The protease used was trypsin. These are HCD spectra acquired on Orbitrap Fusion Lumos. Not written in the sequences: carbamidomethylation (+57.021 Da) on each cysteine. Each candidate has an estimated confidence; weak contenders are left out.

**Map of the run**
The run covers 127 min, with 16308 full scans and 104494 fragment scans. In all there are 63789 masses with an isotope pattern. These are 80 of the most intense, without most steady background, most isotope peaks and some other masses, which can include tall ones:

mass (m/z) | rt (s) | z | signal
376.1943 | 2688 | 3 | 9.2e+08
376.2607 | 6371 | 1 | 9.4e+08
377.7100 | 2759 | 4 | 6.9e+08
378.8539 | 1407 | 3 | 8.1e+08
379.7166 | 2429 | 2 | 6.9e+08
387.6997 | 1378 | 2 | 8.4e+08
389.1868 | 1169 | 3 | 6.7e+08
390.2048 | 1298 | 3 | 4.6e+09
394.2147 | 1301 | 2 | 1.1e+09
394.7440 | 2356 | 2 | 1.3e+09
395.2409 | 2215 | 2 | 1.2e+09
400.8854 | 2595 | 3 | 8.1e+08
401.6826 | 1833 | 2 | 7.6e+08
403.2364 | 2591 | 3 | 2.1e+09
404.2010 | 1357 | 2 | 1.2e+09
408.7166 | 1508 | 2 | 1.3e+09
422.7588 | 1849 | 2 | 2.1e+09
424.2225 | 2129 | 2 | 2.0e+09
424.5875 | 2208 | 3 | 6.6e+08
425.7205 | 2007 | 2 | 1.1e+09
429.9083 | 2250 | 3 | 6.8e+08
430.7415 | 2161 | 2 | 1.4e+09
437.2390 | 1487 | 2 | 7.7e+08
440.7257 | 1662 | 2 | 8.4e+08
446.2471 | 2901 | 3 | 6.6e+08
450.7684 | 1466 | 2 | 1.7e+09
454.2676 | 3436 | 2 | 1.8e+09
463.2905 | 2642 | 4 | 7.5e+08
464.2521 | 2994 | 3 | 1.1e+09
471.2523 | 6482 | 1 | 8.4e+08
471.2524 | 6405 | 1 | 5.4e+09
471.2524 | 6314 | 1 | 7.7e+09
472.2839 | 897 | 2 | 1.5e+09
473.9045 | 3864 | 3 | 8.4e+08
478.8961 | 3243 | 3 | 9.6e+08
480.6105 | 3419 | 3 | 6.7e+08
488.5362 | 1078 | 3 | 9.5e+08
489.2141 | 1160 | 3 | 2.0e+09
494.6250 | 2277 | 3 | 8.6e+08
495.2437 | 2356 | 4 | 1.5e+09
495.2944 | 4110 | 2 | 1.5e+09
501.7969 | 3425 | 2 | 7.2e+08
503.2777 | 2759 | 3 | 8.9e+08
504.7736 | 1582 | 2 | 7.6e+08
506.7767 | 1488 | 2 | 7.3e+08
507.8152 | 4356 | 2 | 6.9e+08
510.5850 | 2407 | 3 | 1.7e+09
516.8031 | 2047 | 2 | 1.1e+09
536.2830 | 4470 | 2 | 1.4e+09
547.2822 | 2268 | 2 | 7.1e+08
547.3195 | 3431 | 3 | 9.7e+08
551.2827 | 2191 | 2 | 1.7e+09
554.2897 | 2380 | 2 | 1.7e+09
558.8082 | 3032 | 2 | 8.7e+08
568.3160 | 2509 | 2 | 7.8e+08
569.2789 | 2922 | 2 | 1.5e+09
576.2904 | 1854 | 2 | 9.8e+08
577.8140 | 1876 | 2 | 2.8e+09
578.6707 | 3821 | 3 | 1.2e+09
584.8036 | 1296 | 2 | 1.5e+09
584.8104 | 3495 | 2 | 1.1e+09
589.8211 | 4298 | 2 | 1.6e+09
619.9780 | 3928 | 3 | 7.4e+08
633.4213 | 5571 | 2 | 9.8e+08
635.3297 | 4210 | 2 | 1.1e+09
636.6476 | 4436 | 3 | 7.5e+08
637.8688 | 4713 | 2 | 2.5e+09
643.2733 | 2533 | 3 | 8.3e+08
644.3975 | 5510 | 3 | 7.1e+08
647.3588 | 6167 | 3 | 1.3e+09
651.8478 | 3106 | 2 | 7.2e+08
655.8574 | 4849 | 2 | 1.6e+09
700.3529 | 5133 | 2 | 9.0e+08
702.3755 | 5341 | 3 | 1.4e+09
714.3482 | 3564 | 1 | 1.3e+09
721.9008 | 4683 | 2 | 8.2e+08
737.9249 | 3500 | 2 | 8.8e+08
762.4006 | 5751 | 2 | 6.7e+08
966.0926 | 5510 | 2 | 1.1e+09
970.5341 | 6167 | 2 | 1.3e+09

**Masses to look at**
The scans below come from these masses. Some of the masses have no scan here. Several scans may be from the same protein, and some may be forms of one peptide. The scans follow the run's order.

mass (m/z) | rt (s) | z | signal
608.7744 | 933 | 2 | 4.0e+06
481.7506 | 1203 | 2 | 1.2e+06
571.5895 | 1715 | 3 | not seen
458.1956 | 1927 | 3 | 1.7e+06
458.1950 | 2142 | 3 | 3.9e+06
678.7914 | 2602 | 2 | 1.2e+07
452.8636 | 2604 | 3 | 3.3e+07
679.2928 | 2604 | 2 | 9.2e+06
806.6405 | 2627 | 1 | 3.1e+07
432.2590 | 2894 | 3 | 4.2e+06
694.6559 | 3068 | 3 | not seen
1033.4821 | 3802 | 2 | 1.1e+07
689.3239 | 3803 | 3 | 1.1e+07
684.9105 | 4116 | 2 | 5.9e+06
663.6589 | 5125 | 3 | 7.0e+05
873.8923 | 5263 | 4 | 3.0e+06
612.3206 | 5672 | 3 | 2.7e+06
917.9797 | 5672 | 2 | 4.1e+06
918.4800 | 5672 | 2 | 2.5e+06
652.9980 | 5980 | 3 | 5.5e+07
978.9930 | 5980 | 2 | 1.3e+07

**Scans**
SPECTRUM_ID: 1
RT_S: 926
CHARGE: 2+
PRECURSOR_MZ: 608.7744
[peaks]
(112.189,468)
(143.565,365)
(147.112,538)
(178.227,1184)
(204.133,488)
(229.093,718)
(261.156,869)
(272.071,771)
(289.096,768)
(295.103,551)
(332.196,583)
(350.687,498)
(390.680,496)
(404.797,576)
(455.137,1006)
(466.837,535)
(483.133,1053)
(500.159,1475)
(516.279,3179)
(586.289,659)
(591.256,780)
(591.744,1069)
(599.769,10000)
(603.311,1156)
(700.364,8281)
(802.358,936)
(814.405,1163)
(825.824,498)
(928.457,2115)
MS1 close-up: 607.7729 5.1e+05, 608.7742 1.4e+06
Candidate peptides:
  QCNNPSPSAGGK	near certain
Explained peaks: 147.11 y1 +K, 204.13 y2 +G, 261.16 y3 +G, 332.20 y4 +A, 516.28 y6 +PS, 603.31 y7 +S, 700.36 y8 +P, 350.69 y8^2, 814.41 y9 +N, 928.46 y10 +N, 289.10 b2 +QC, 586.29 y7-NH3, 272.07 b2-NH3, 500.16 b4-NH3, 599.77 parent-H2O^2, 229.09 internal NN

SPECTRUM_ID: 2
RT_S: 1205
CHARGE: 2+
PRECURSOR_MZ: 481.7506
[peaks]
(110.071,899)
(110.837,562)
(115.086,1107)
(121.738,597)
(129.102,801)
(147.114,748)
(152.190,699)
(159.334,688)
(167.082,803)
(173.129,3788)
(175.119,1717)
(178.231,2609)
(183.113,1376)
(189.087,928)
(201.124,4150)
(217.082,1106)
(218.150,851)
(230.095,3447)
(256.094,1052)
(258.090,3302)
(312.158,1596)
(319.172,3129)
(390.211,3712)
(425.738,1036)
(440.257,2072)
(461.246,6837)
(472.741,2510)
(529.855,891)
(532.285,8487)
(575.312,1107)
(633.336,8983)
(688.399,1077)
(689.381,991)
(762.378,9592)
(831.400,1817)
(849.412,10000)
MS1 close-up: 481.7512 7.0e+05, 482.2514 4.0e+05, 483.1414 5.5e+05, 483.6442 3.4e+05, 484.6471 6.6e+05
Candidate peptides:
  LSETAAAGSR	near certain
Explained peaks: 175.12 y1 +R, 319.17 y3 +GS, 390.21 y4 +A, 461.25 y5 +A, 532.29 y6 +A, 633.34 y7 +T, 762.38 y8 +E, 849.41 y9 +S, 201.12 b2 +LS, 831.40 y9-H2O, 183.11 b2-H2O, 312.16 b3-H2O, 173.13 a2, 472.74 parent-H2O^2, 189.09 internal SE-CO, 217.08 internal SE

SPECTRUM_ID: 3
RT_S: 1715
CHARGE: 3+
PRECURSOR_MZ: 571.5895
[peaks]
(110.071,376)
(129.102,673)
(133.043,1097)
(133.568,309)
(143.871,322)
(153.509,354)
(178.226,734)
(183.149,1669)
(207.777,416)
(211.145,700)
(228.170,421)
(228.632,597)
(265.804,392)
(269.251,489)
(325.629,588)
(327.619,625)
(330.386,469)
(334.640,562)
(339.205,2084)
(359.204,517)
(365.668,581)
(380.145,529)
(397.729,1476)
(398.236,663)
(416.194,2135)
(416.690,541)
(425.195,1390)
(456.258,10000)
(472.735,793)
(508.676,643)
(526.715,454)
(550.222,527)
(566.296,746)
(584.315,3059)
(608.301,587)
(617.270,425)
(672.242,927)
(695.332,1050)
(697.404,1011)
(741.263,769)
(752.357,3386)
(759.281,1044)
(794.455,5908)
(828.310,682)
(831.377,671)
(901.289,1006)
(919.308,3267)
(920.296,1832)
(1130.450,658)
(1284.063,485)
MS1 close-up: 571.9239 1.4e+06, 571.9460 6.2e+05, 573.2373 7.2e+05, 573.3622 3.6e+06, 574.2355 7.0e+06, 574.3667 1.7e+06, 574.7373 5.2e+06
Candidate peptides:
  GHTESCSCPLQPSPR	near certain
Explained peaks: 359.20 y3 +SPR, 456.26 y4 +P, 228.63 y4^2, 584.32 y5 +Q, 697.40 y6 +L, 794.46 y7 +P, 397.73 y7^2, 672.24 b6, 759.28 b7 +S, 380.15 b7^2, 919.31 b8 +C, 508.68 b9^2 +P, 566.30 y5-H2O, 327.62 b6-H2O^2, 741.26 b7-H2O, 901.29 b8-H2O, 183.15 internal PL-CO, 211.15 internal PL, 339.21 internal PLQ, 110.07 immonium H, 133.04 immonium C(cam)

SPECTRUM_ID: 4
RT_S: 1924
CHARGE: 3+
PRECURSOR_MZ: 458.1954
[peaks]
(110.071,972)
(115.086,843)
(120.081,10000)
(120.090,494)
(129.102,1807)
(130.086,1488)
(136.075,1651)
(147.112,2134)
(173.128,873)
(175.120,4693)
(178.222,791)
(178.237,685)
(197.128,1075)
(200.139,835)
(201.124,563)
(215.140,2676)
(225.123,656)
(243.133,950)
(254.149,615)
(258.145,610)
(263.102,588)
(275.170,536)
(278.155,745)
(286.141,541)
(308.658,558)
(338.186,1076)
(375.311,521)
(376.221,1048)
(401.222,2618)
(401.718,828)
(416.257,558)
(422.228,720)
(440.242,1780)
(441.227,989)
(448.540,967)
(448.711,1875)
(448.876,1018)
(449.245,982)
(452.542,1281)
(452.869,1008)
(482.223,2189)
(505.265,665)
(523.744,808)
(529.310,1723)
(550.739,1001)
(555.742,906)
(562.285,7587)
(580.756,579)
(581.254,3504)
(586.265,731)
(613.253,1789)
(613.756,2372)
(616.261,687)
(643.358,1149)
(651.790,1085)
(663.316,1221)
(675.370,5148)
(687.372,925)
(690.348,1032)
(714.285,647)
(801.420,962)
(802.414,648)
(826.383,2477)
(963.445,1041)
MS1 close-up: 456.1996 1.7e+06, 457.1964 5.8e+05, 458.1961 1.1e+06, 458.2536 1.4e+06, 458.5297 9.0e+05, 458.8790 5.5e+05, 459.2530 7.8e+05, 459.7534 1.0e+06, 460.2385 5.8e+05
Candidate peptides:
  FDM(ox)HYEQQMK	near certain
Explained peaks: 147.11 y1 +K, 278.16 y2 +M, 663.32 y5 +EQQ, 826.38 y6 +Y, 963.45 y7 +H, 482.22 y7^2, 555.74 y8^2 +M(ox), 613.25 y9^2 +D, 263.10 b2 +FD, 129.10 y1-H2O, 130.09 y1-NH3, 523.74 y8-CH4SO^2, 581.25 y9-CH4SO^2, 110.07 immonium H, 120.08 immonium F, 136.08 immonium Y, 613.76 y9^2+i

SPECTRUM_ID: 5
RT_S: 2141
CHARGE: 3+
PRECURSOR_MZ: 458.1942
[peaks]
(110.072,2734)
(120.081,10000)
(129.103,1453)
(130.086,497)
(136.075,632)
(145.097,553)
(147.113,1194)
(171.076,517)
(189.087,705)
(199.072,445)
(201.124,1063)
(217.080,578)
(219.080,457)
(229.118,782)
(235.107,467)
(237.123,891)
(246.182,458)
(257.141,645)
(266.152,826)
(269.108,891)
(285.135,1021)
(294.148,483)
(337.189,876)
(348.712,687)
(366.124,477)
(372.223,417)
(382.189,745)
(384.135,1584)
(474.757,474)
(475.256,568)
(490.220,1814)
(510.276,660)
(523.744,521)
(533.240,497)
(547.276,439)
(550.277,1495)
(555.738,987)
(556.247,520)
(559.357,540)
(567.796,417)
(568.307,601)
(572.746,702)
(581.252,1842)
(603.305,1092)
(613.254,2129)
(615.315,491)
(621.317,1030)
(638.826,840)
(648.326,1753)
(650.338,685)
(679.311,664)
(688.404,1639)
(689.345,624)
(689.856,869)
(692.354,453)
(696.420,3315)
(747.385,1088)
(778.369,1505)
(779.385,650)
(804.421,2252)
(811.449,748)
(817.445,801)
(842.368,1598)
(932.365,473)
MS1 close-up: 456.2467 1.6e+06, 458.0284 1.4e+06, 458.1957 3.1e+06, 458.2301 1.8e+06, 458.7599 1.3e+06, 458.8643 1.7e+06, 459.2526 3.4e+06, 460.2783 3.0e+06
The same precursor as scan 4, but 4 min later. A modification may sit on another residue here, which would move the fragments between the two sites. The peaks in common include that scan's y1, y8^2 and y9^2.
Candidate peptides:
  FDMHYEQQM(ox)K	near certain
Explained peaks: 147.11 y1 +K, 294.15 y2 +M(ox), 679.31 y5 +EQQ, 842.37 y6 +Y, 490.22 y7^2 +H, 555.74 y8^2 +M, 613.25 y9^2 +D, 129.10 y1-H2O, 130.09 y1-NH3, 533.24 y4-NH3, 615.32 y5-CH4SO, 523.74 y8-CH4SO^2, 581.25 y9-CH4SO^2, 235.11 a2, 384.14 internal DMH, 110.07 immonium H, 120.08 immonium F, 136.08 immonium Y
Probably co-isolated: HFPPAAATDTAADAHDPARPGAK, charge 5, m/z 457.83; its peaks: 285.14 b2, 372.22 y4, 382.19 b3, 550.28 b5, 621.32 b6, 692.35 b7, 696.42 y7, 811.45 y8

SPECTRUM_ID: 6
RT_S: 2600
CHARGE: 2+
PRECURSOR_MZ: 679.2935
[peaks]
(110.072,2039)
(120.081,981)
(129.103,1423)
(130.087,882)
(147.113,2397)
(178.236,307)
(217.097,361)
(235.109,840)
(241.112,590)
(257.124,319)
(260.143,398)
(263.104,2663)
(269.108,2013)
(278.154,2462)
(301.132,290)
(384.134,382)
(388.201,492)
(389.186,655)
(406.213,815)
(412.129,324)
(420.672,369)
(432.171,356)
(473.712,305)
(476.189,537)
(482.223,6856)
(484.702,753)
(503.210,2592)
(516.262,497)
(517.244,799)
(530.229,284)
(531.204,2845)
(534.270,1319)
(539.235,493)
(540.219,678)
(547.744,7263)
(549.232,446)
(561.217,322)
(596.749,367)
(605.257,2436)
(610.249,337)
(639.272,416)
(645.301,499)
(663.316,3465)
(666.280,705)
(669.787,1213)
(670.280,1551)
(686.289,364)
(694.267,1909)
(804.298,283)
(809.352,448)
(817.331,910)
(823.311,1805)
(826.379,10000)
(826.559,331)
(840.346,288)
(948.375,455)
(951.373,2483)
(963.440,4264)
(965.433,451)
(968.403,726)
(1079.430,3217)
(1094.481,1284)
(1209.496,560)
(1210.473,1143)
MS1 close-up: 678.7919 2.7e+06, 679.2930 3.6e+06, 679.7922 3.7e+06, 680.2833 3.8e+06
Candidate peptides:
  FDMHYEQQMK via the M+1 peak	near certain
Explained peaks: 147.11 y1 +K, 278.15 y2 +M, 406.21 y3 +Q, 534.27 y4 +Q, 663.32 y5 +E, 826.38 y6 +Y, 963.44 y7 +H, 482.22 y7^2, 1094.48 y8 +M, 547.74 y8^2, 605.26 y9^2 +D, 263.10 b2 +FD, 531.20 b4 +MH, 694.27 b5 +Y, 823.31 b6 +E, 951.37 b7 +Q, 476.19 b7^2, 1079.43 b8 +Q, 540.22 b8^2, 1210.47 b9 +M, 129.10 y1-H2O, 130.09 y1-NH3, 260.14 y2-H2O, 388.20 y3-H2O, 389.19 y3-NH3, 516.26 y4-H2O, 517.24 y4-NH3, 645.30 y5-H2O, 809.35 y6-NH3, 473.71 y7-NH3^2, 539.24 y8-NH3^2, 596.75 y9-NH3^2, 235.11 a2, 503.21 a4, 669.79 parent-H2O^2, 670.28 parent-NH3^2, 241.11 internal MH-CO, 257.12 internal QQ, 269.11 internal MH, 301.13 internal HY, 384.13 internal DMH, 432.17 internal MHY, 549.23 internal YEQQ, 561.22 internal MHYE, 110.07 immonium H, 120.08 immonium F

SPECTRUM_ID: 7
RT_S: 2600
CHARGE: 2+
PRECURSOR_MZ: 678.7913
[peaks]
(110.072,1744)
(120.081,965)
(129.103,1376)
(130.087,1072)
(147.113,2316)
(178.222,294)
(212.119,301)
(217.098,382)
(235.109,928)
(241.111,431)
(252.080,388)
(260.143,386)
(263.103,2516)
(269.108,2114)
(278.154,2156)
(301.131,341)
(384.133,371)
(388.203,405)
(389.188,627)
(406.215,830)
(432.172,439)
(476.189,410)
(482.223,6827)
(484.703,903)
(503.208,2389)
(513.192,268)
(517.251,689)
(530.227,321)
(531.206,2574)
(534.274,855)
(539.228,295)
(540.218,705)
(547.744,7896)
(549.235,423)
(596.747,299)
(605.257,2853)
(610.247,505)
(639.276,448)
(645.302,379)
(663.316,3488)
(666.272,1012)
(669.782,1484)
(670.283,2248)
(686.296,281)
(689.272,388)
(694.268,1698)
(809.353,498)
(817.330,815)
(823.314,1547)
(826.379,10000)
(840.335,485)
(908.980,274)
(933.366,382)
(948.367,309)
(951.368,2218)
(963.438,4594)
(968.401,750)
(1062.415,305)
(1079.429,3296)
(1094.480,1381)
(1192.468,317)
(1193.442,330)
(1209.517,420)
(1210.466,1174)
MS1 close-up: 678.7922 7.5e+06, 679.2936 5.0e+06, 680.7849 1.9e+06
Compared with scan 5, the neutral mass is about 15.99 Da lighter. The peaks in common include scan 5's y1. Shifted by that mass, divided by the ion's charge: that scan's y2 to 278.15, y5 to 663.32, y6 to 826.38, y7^2 to 482.22, y8^2 to 547.74.
Candidate peptides:
  FDMHYEQQMK	near certain
Explained peaks: 147.11 y1 +K, 278.15 y2 +M, 406.22 y3 +Q, 534.27 y4 +Q, 663.32 y5 +E, 826.38 y6 +Y, 963.44 y7 +H, 482.22 y7^2, 1094.48 y8 +M, 547.74 y8^2, 1209.52 y9 +D, 605.26 y9^2, 263.10 b2 +FD, 531.21 b4 +MH, 694.27 b5 +Y, 823.31 b6 +E, 951.37 b7 +Q, 476.19 b7^2, 1079.43 b8 +Q, 540.22 b8^2, 1210.47 b9 +M, 129.10 y1-H2O, 130.09 y1-NH3, 260.14 y2-H2O, 388.20 y3-H2O, 389.19 y3-NH3, 517.25 y4-NH3, 645.30 y5-H2O, 809.35 y6-NH3, 539.23 y8-NH3^2, 596.75 y9-NH3^2, 513.19 b4-H2O, 933.37 b7-H2O, 1192.47 b9-H2O, 1193.44 b9-NH3, 235.11 a2, 503.21 a4, 666.27 a5, 669.78 parent-H2O^2, 670.28 parent-NH3^2, 241.11 internal MH-CO, 269.11 internal MH, 301.13 internal HY, 384.13 internal DMH, 432.17 internal MHY, 549.24 internal YEQQ, 110.07 immonium H, 120.08 immonium F

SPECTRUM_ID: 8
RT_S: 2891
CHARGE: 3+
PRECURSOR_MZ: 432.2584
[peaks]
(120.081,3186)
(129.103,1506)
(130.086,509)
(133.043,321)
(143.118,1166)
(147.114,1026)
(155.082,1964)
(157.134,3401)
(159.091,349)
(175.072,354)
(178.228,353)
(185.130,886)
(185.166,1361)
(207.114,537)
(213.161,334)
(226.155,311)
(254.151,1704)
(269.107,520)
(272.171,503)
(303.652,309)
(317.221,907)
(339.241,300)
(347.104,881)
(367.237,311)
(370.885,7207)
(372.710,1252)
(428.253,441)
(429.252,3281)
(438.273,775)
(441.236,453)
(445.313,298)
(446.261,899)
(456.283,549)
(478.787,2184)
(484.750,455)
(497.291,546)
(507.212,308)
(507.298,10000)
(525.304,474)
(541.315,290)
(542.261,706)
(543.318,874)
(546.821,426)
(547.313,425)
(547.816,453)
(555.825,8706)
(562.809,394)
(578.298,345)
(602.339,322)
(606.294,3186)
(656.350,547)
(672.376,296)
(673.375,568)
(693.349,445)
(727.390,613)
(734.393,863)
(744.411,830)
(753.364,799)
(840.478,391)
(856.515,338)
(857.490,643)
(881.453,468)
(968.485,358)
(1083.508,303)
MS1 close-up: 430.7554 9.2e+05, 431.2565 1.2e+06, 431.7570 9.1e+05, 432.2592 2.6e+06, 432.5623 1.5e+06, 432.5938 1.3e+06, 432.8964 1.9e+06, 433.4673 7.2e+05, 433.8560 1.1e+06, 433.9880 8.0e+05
Candidate peptides:
  ALPGVLAASSRPR	near certain
Explained peaks: 272.17 y2 +PR, 602.34 y5 +SSR, 673.38 y6 +A, 744.41 y7 +A, 372.71 y7^2, 857.49 y8 +L, 429.25 y8^2, 478.79 y9^2 +V, 507.30 y10^2 +G, 555.83 y11^2 +P, 370.89 y11^3, 185.13 b2 +AL, 438.27 b5 +PGV, 497.29 y4-H2O, 656.35 y6-NH3, 727.39 y7-NH3, 840.48 y8-NH3, 546.82 y11-H2O^2, 547.31 y11-NH3^2, 157.13 a2, 155.08 internal PG, 175.07 internal SS, 185.17 internal VL-CO, 213.16 internal VL, 254.15 internal PGV, 367.24 internal LPGV, 547.82 y11-NH3^2+i

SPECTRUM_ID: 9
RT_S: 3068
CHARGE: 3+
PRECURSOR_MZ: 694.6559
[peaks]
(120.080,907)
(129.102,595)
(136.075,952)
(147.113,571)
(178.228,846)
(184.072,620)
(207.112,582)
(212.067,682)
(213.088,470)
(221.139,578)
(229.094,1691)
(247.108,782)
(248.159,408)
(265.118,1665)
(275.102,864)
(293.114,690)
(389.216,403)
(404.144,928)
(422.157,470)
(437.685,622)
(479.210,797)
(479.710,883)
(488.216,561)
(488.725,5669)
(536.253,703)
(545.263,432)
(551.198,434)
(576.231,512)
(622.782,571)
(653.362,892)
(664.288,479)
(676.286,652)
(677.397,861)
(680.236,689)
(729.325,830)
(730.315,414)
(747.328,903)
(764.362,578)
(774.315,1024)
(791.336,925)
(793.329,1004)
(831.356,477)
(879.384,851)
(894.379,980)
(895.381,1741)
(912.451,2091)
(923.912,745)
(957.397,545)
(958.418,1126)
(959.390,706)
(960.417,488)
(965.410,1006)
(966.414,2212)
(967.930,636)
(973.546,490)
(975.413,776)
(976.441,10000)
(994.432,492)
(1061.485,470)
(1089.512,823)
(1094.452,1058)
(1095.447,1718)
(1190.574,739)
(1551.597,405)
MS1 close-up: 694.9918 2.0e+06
Candidate peptides:
  NNPSTNYTTLPDEVM(ox)NQK	near certain
Explained peaks: 147.11 y1 +K, 389.22 y3 +NQ, 536.25 y4 +M(ox), 764.36 y6 +EV, 879.38 y7 +D, 976.44 y8 +P, 488.73 y8^2, 1089.51 y9 +L, 545.26 y9^2, 1190.57 y10 +T, 229.09 b2 +NN, 791.34 b7, 129.10 y1-H2O, 747.33 y6-NH3, 958.42 y8-H2O, 212.07 b2-NH3, 774.32 b7-NH3, 975.41 b9-H2O, 213.09 internal PD, 247.11 internal YT-H2O, 265.12 internal YT, 136.08 immonium Y

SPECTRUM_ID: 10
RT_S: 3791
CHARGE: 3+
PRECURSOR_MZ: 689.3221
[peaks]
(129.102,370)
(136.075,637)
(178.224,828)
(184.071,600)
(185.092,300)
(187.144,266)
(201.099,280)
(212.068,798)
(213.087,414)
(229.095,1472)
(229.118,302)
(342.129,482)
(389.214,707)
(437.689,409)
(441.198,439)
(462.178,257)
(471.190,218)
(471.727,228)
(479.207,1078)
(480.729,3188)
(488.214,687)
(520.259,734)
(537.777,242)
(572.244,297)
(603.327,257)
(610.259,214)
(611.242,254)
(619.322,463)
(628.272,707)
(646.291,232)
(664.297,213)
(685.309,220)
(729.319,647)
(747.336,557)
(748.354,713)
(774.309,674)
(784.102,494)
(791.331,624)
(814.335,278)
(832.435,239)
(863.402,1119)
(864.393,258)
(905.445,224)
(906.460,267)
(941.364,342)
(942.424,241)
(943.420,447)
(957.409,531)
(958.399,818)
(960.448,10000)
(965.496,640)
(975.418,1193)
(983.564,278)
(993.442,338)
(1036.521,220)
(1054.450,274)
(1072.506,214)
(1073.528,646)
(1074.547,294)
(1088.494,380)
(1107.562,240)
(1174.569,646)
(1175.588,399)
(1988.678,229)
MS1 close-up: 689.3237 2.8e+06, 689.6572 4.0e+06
Against scan 9, this peptide measures about 16.00 Da lighter. Shared peaks include scan 9's b2, b7 and y3. Shifted by that mass, divided by the ion's charge: scan 9's y4 to 520.26, y6 to 748.35, y7 to 863.40, y8 to 960.45, y8^2 to 480.73.
Candidate peptides:
  NNPSTNYTTLPDEVMNQK	near certain
Explained peaks: 389.21 y3 +NQK, 520.26 y4 +M, 619.32 y5 +V, 748.35 y6 +E, 863.40 y7 +D, 960.45 y8 +P, 480.73 y8^2, 1073.53 y9 +L, 1174.57 y10 +T, 229.10 b2 +NN, 628.27 b6, 791.33 b7 +Y, 993.44 b9 +TT, 129.10 y1-H2O, 942.42 y8-H2O, 943.42 y8-NH3, 471.73 y8-H2O^2, 212.07 b2-NH3, 610.26 b6-H2O, 611.24 b6-NH3, 774.31 b7-NH3, 975.42 b9-H2O, 1088.49 b10-H2O, 201.10 a2, 185.09 internal PS, 213.09 internal PD, 229.12 internal EV, 342.13 internal PDE, 441.20 internal PDEV, 572.24 internal PDEVM, 664.30 internal PSTNYT, 136.08 immonium Y

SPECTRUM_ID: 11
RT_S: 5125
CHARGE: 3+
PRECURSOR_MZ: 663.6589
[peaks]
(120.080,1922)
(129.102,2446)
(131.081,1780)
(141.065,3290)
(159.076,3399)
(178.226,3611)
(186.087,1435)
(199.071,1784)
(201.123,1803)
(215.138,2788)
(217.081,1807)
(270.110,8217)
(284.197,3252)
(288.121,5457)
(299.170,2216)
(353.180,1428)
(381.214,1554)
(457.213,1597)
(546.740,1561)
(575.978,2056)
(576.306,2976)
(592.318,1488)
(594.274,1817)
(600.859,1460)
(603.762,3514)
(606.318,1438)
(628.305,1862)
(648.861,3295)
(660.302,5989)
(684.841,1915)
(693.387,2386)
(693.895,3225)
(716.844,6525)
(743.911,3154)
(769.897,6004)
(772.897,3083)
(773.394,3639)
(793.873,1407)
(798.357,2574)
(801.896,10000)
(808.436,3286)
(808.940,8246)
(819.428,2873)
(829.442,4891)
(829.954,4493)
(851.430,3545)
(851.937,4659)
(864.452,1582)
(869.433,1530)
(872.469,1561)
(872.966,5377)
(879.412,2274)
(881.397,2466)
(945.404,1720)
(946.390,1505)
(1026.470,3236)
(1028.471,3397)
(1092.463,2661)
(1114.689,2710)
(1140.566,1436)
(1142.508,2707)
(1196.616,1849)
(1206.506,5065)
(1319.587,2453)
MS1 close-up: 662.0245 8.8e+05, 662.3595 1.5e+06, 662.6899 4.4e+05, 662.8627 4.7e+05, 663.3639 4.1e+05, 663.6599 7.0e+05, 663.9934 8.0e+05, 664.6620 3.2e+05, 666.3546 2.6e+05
Candidate peptides:
  ASEVGLLLNFM(ox)GFHM(ox)YK	near certain
Explained peaks: 457.21 y3 +M(ox)YK, 594.27 y4 +H, 798.36 y6 +GF, 945.40 y7 +M(ox), 1092.46 y8 +F, 546.74 y8^2, 1206.51 y9 +N, 603.76 y9^2, 1319.59 y10 +L, 660.30 y10^2, 716.84 y11^2 +L, 773.39 y12^2 +L, 801.90 y13^2 +G, 851.43 y14^2 +V, 159.08 b2 +AS, 288.12 b3 +E, 129.10 y1-H2O, 881.40 y7-CH4SO, 1028.47 y8-CH4SO, 1142.51 y9-CH4SO, 628.31 y10-CH4SO^2, 684.84 y11-CH4SO^2, 769.90 y13-CH4SO^2, 819.43 y14-CH4SO^2, 141.07 b2-H2O, 270.11 b3-H2O, 131.08 a2, 284.20 internal GLL, 120.08 immonium F, 851.94 y14^2+i

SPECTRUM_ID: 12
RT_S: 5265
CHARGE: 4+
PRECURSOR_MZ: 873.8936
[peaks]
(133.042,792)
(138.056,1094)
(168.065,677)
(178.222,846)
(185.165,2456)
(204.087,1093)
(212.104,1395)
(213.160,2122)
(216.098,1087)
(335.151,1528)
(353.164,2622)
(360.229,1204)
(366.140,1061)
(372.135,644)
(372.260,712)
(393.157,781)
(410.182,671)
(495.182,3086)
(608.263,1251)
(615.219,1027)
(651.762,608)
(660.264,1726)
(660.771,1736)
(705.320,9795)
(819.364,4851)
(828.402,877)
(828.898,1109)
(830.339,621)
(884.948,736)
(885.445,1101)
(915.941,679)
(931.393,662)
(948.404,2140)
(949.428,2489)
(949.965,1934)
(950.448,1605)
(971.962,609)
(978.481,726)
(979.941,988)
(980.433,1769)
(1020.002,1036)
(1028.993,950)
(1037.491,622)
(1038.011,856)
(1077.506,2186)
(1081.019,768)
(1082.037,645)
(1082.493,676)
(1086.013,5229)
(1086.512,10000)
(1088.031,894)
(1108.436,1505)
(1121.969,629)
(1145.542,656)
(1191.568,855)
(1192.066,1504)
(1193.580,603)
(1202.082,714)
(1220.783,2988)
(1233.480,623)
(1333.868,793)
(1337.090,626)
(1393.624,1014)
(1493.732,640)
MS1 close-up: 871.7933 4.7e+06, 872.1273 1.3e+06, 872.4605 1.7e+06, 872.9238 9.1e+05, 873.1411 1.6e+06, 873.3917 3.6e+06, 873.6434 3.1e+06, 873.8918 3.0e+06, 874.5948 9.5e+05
Candidate peptides:
  VLFLTDLHWDHDYLEGTDPNCENPLCCR via the M+3 peak	very likely
Explained peaks: 335.15 y2 +CR, 495.18 y3 +C, 608.26 y4 +L, 705.32 y5 +P, 353.16 y5^2, 819.36 y6 +N, 410.18 y6^2, 948.40 y7 +E, 1108.44 y8 +C, 660.26 y10^2 +PN, 213.16 b2 +VL, 360.23 b3 +F, 828.40 b13^2, 884.95 b14^2 +L, 1086.01 b18^2, 1191.57 b20^2 +PN, 651.76 y10-NH3^2, 185.17 a2, 212.10 internal PN, 372.14 internal PNC, 615.22 internal PNCEN, 133.04 immonium C(cam), 660.77 y10^2+i, 828.90 b13^2+i, 885.45 b14^2+i, 1086.51 b18^2+i, 1192.07 b20^2+i

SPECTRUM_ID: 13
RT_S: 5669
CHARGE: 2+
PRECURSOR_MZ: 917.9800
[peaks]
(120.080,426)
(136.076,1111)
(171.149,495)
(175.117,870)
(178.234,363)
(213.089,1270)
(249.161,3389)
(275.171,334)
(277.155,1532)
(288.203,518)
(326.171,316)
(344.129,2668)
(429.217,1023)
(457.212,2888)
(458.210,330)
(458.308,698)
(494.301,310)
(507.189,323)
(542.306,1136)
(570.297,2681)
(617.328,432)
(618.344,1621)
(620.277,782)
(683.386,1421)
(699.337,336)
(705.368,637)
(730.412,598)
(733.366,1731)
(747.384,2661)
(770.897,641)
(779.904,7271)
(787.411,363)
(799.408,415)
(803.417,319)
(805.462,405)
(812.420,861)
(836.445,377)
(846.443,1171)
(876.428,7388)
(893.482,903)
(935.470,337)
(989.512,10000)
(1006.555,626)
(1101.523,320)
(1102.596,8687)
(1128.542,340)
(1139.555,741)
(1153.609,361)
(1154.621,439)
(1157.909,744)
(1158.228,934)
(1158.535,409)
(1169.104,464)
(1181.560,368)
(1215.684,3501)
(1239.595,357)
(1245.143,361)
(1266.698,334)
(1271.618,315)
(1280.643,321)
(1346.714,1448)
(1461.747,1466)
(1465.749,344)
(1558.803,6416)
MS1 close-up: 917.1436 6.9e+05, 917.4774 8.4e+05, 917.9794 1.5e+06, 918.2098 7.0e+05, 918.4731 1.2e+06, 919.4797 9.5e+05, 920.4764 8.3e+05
Candidate peptides:
  YLPDMLLLEECGLLR	near certain
Explained peaks: 175.12 y1 +R, 288.20 y2 +L, 458.31 y4 +GL, 618.34 y5 +C, 747.38 y6 +E, 876.43 y7 +E, 989.51 y8 +L, 1102.60 y9 +L, 1215.68 y10 +L, 1346.71 y11 +M, 1461.75 y12 +D, 1558.80 y13 +P, 779.90 y13^2, 836.45 y14^2 +L, 277.16 b2 +YL, 620.28 b5 +PDM, 733.37 b6 +L, 846.44 b7 +L, 770.90 y13-H2O^2, 249.16 a2, 705.37 a6, 213.09 internal PD, 326.17 internal LPD, 344.13 internal PDM, 457.21 internal LPDM, 570.30 internal PDMLL, 683.39 internal PDMLLL, 136.08 immonium Y
Probably co-isolated: VTNVGDGTTHSTALELFLYLNEVAGK, charge 3, m/z 917.14; its peaks: 275.17 y3, 617.33 y6, 730.41 y7, 1006.56 y9

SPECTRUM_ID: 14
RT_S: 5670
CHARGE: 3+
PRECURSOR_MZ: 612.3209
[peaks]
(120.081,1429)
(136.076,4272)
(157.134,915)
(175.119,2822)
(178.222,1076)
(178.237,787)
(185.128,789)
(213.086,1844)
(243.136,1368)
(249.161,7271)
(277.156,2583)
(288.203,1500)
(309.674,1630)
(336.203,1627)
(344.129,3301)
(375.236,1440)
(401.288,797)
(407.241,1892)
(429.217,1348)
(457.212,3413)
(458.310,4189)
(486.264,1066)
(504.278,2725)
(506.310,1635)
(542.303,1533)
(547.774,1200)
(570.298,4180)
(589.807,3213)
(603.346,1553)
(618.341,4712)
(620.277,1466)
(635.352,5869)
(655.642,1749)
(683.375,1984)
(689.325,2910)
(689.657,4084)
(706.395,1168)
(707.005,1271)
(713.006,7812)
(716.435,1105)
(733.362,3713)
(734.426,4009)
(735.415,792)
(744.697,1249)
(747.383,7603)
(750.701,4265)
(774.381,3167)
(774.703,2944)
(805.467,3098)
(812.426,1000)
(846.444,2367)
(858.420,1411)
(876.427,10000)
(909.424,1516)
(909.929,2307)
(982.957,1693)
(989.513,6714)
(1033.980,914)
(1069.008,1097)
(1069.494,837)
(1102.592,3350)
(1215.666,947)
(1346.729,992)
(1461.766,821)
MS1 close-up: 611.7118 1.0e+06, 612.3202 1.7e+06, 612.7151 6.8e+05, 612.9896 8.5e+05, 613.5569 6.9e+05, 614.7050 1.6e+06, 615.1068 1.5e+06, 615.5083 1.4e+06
The same neutral mass as scan 13, in a different charge state and at about the same time. Shared peaks include that scan's y2, y4, y5, y6, y7, y8, y9 and y11.
Candidate peptides:
  YLPDMLLLEECGLLR	near certain
Explained peaks: 175.12 y1 +R, 288.20 y2 +L, 401.29 y3 +L, 458.31 y4 +G, 618.34 y5 +C, 309.67 y5^2, 747.38 y6 +E, 876.43 y7 +E, 989.51 y8 +L, 1102.59 y9 +L, 1346.73 y11 +ML, 277.16 b2 +YL, 620.28 b5 +PDM, 733.36 b6 +L, 846.44 b7 +L, 858.42 y7-H2O, 249.16 a2, 213.09 internal PD, 243.14 internal LE, 344.13 internal PDM, 457.21 internal LPDM, 570.30 internal PDMLL, 136.08 immonium Y

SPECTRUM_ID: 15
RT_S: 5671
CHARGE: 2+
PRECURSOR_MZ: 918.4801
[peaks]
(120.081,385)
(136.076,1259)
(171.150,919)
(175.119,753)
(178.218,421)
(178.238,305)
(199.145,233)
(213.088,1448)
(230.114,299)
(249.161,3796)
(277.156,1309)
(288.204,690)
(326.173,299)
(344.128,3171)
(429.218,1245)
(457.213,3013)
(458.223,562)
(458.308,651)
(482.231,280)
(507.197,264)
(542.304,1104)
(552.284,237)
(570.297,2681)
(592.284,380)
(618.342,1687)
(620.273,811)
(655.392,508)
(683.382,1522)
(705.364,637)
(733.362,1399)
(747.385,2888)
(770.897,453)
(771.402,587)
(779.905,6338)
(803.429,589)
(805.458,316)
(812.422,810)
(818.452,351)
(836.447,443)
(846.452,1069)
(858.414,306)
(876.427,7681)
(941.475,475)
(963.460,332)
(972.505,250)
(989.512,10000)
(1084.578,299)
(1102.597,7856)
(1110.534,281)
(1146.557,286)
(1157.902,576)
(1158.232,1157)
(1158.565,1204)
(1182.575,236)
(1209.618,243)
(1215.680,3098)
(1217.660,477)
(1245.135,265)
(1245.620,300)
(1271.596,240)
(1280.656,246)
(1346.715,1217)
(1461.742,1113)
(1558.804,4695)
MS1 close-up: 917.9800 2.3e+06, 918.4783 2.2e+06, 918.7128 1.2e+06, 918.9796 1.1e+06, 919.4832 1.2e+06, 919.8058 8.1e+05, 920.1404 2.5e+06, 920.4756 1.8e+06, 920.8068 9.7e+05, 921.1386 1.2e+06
Candidate peptides:
  YLPDMLLLEECGLLR via the M+1 peak	near certain
Explained peaks: 175.12 y1 +R, 288.20 y2 +L, 458.31 y4 +GL, 618.34 y5 +C, 747.39 y6 +E, 876.43 y7 +E, 989.51 y8 +L, 1102.60 y9 +L, 1215.68 y10 +L, 1346.72 y11 +M, 1461.74 y12 +D, 1558.80 y13 +P, 779.91 y13^2, 836.45 y14^2 +L, 277.16 b2 +YL, 620.27 b5 +PDM, 733.36 b6 +L, 846.45 b7 +L, 858.41 y7-H2O, 1084.58 y9-H2O, 770.90 y13-H2O^2, 249.16 a2, 592.28 a5, 705.36 a6, 818.45 a7, 213.09 internal PD, 326.17 internal LPD, 344.13 internal PDM, 457.21 internal LPDM, 570.30 internal PDMLL, 683.38 internal PDMLLL, 136.08 immonium Y, 771.40 y13-H2O^2+i

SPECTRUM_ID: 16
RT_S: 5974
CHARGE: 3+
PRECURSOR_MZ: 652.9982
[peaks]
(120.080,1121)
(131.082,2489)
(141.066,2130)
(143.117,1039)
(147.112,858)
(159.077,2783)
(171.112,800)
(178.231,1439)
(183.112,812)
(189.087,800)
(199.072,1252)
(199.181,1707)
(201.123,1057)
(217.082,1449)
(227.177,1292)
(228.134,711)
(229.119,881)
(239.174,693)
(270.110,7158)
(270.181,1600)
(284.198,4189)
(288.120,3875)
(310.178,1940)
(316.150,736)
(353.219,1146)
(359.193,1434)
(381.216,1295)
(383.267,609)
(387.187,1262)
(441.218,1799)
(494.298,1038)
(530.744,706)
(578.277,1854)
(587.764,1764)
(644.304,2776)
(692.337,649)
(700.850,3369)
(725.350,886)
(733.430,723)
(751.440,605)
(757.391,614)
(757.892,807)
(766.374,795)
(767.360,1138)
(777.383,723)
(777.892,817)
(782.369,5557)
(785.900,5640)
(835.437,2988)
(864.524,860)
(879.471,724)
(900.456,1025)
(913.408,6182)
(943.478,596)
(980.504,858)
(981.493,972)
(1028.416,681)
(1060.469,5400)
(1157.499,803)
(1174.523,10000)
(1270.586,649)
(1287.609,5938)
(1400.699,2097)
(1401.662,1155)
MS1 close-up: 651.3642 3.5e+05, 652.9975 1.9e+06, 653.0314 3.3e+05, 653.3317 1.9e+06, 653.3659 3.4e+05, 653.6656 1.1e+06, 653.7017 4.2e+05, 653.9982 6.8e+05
Against scan 11, this peptide measures about 31.98 Da lighter. Shared peaks include that scan's b2 and b3. Shifted by that mass, divided by the ion's charge: scan 11's y7 to 913.41, y8 to 1060.47, y8^2 to 530.74, y9 to 1174.52, y9^2 to 587.76.
Candidate peptides:
  ASEVGLLLNFMGFHMYK	near certain
Explained peaks: 147.11 y1 +K, 310.18 y2 +Y, 441.22 y3 +M, 578.28 y4 +H, 725.35 y5 +F, 782.37 y6 +G, 913.41 y7 +M, 1060.47 y8 +F, 530.74 y8^2, 1174.52 y9 +N, 587.76 y9^2, 1287.61 y10 +L, 644.30 y10^2, 1400.70 y11 +L, 700.85 y11^2, 757.39 y12^2 +L, 785.90 y13^2 +G, 835.44 y14^2 +V, 943.48 y16^2 +SE, 159.08 b2 +AS, 288.12 b3 +E, 387.19 b4 +V, 1157.50 y9-NH3, 1270.59 y10-NH3, 692.34 y11-NH3^2, 777.38 y13-NH3^2, 141.07 b2-H2O, 270.11 b3-H2O, 131.08 a2, 359.19 a4, 143.12 internal GL-CO, 171.11 internal GL, 189.09 internal SE-CO, 199.07 internal SE-H2O, 199.18 internal LL-CO, 201.12 internal EV-CO, 217.08 internal SE, 227.18 internal LL, 228.13 internal LN, 229.12 internal EV, 270.18 internal VGL, 284.20 internal GLL, 316.15 internal SEV, 383.27 internal VGLL, 120.08 immonium F, 757.89 y12^2+i, 777.89 y13-NH3^2+i
Probably co-isolated: LPSGLPVSLLTLYLDNNK, charge 3, m/z 653.04; its peaks: 751.44 b8, 766.37 y6, 864.52 b9, 980.50 y8

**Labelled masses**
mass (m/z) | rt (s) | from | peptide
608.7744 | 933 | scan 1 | QCNNPSPSAGGK
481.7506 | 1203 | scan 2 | LSETAAAGSR
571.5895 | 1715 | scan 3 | GHTESCSCPLQPSPR
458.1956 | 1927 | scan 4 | FDM(ox)HYEQQMK
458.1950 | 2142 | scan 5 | FDMHYEQQM(ox)K
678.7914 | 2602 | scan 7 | FDMHYEQQMK
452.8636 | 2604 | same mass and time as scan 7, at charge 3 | FDMHYEQQMK
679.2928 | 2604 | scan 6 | FDMHYEQQMK via the M+1 peak
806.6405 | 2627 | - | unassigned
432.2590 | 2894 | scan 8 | ALPGVLAASSRPR
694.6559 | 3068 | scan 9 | NNPSTNYTTLPDEVM(ox)NQK
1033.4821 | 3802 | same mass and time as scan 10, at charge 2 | NNPSTNYTTLPDEVMNQK
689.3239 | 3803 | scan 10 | NNPSTNYTTLPDEVMNQK
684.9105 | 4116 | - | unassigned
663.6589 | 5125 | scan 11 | ASEVGLLLNFM(ox)GFHM(ox)YK
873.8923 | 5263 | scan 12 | VLFLTDLHWDHDYLEGTDPNCENPLCCR via the M+3 peak
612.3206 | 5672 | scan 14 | YLPDMLLLEECGLLR
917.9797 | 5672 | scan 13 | YLPDMLLLEECGLLR
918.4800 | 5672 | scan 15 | YLPDMLLLEECGLLR via the M+1 peak
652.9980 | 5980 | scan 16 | ASEVGLLLNFMGFHMYK
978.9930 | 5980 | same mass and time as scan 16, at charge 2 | ASEVGLLLNFMGFHMYK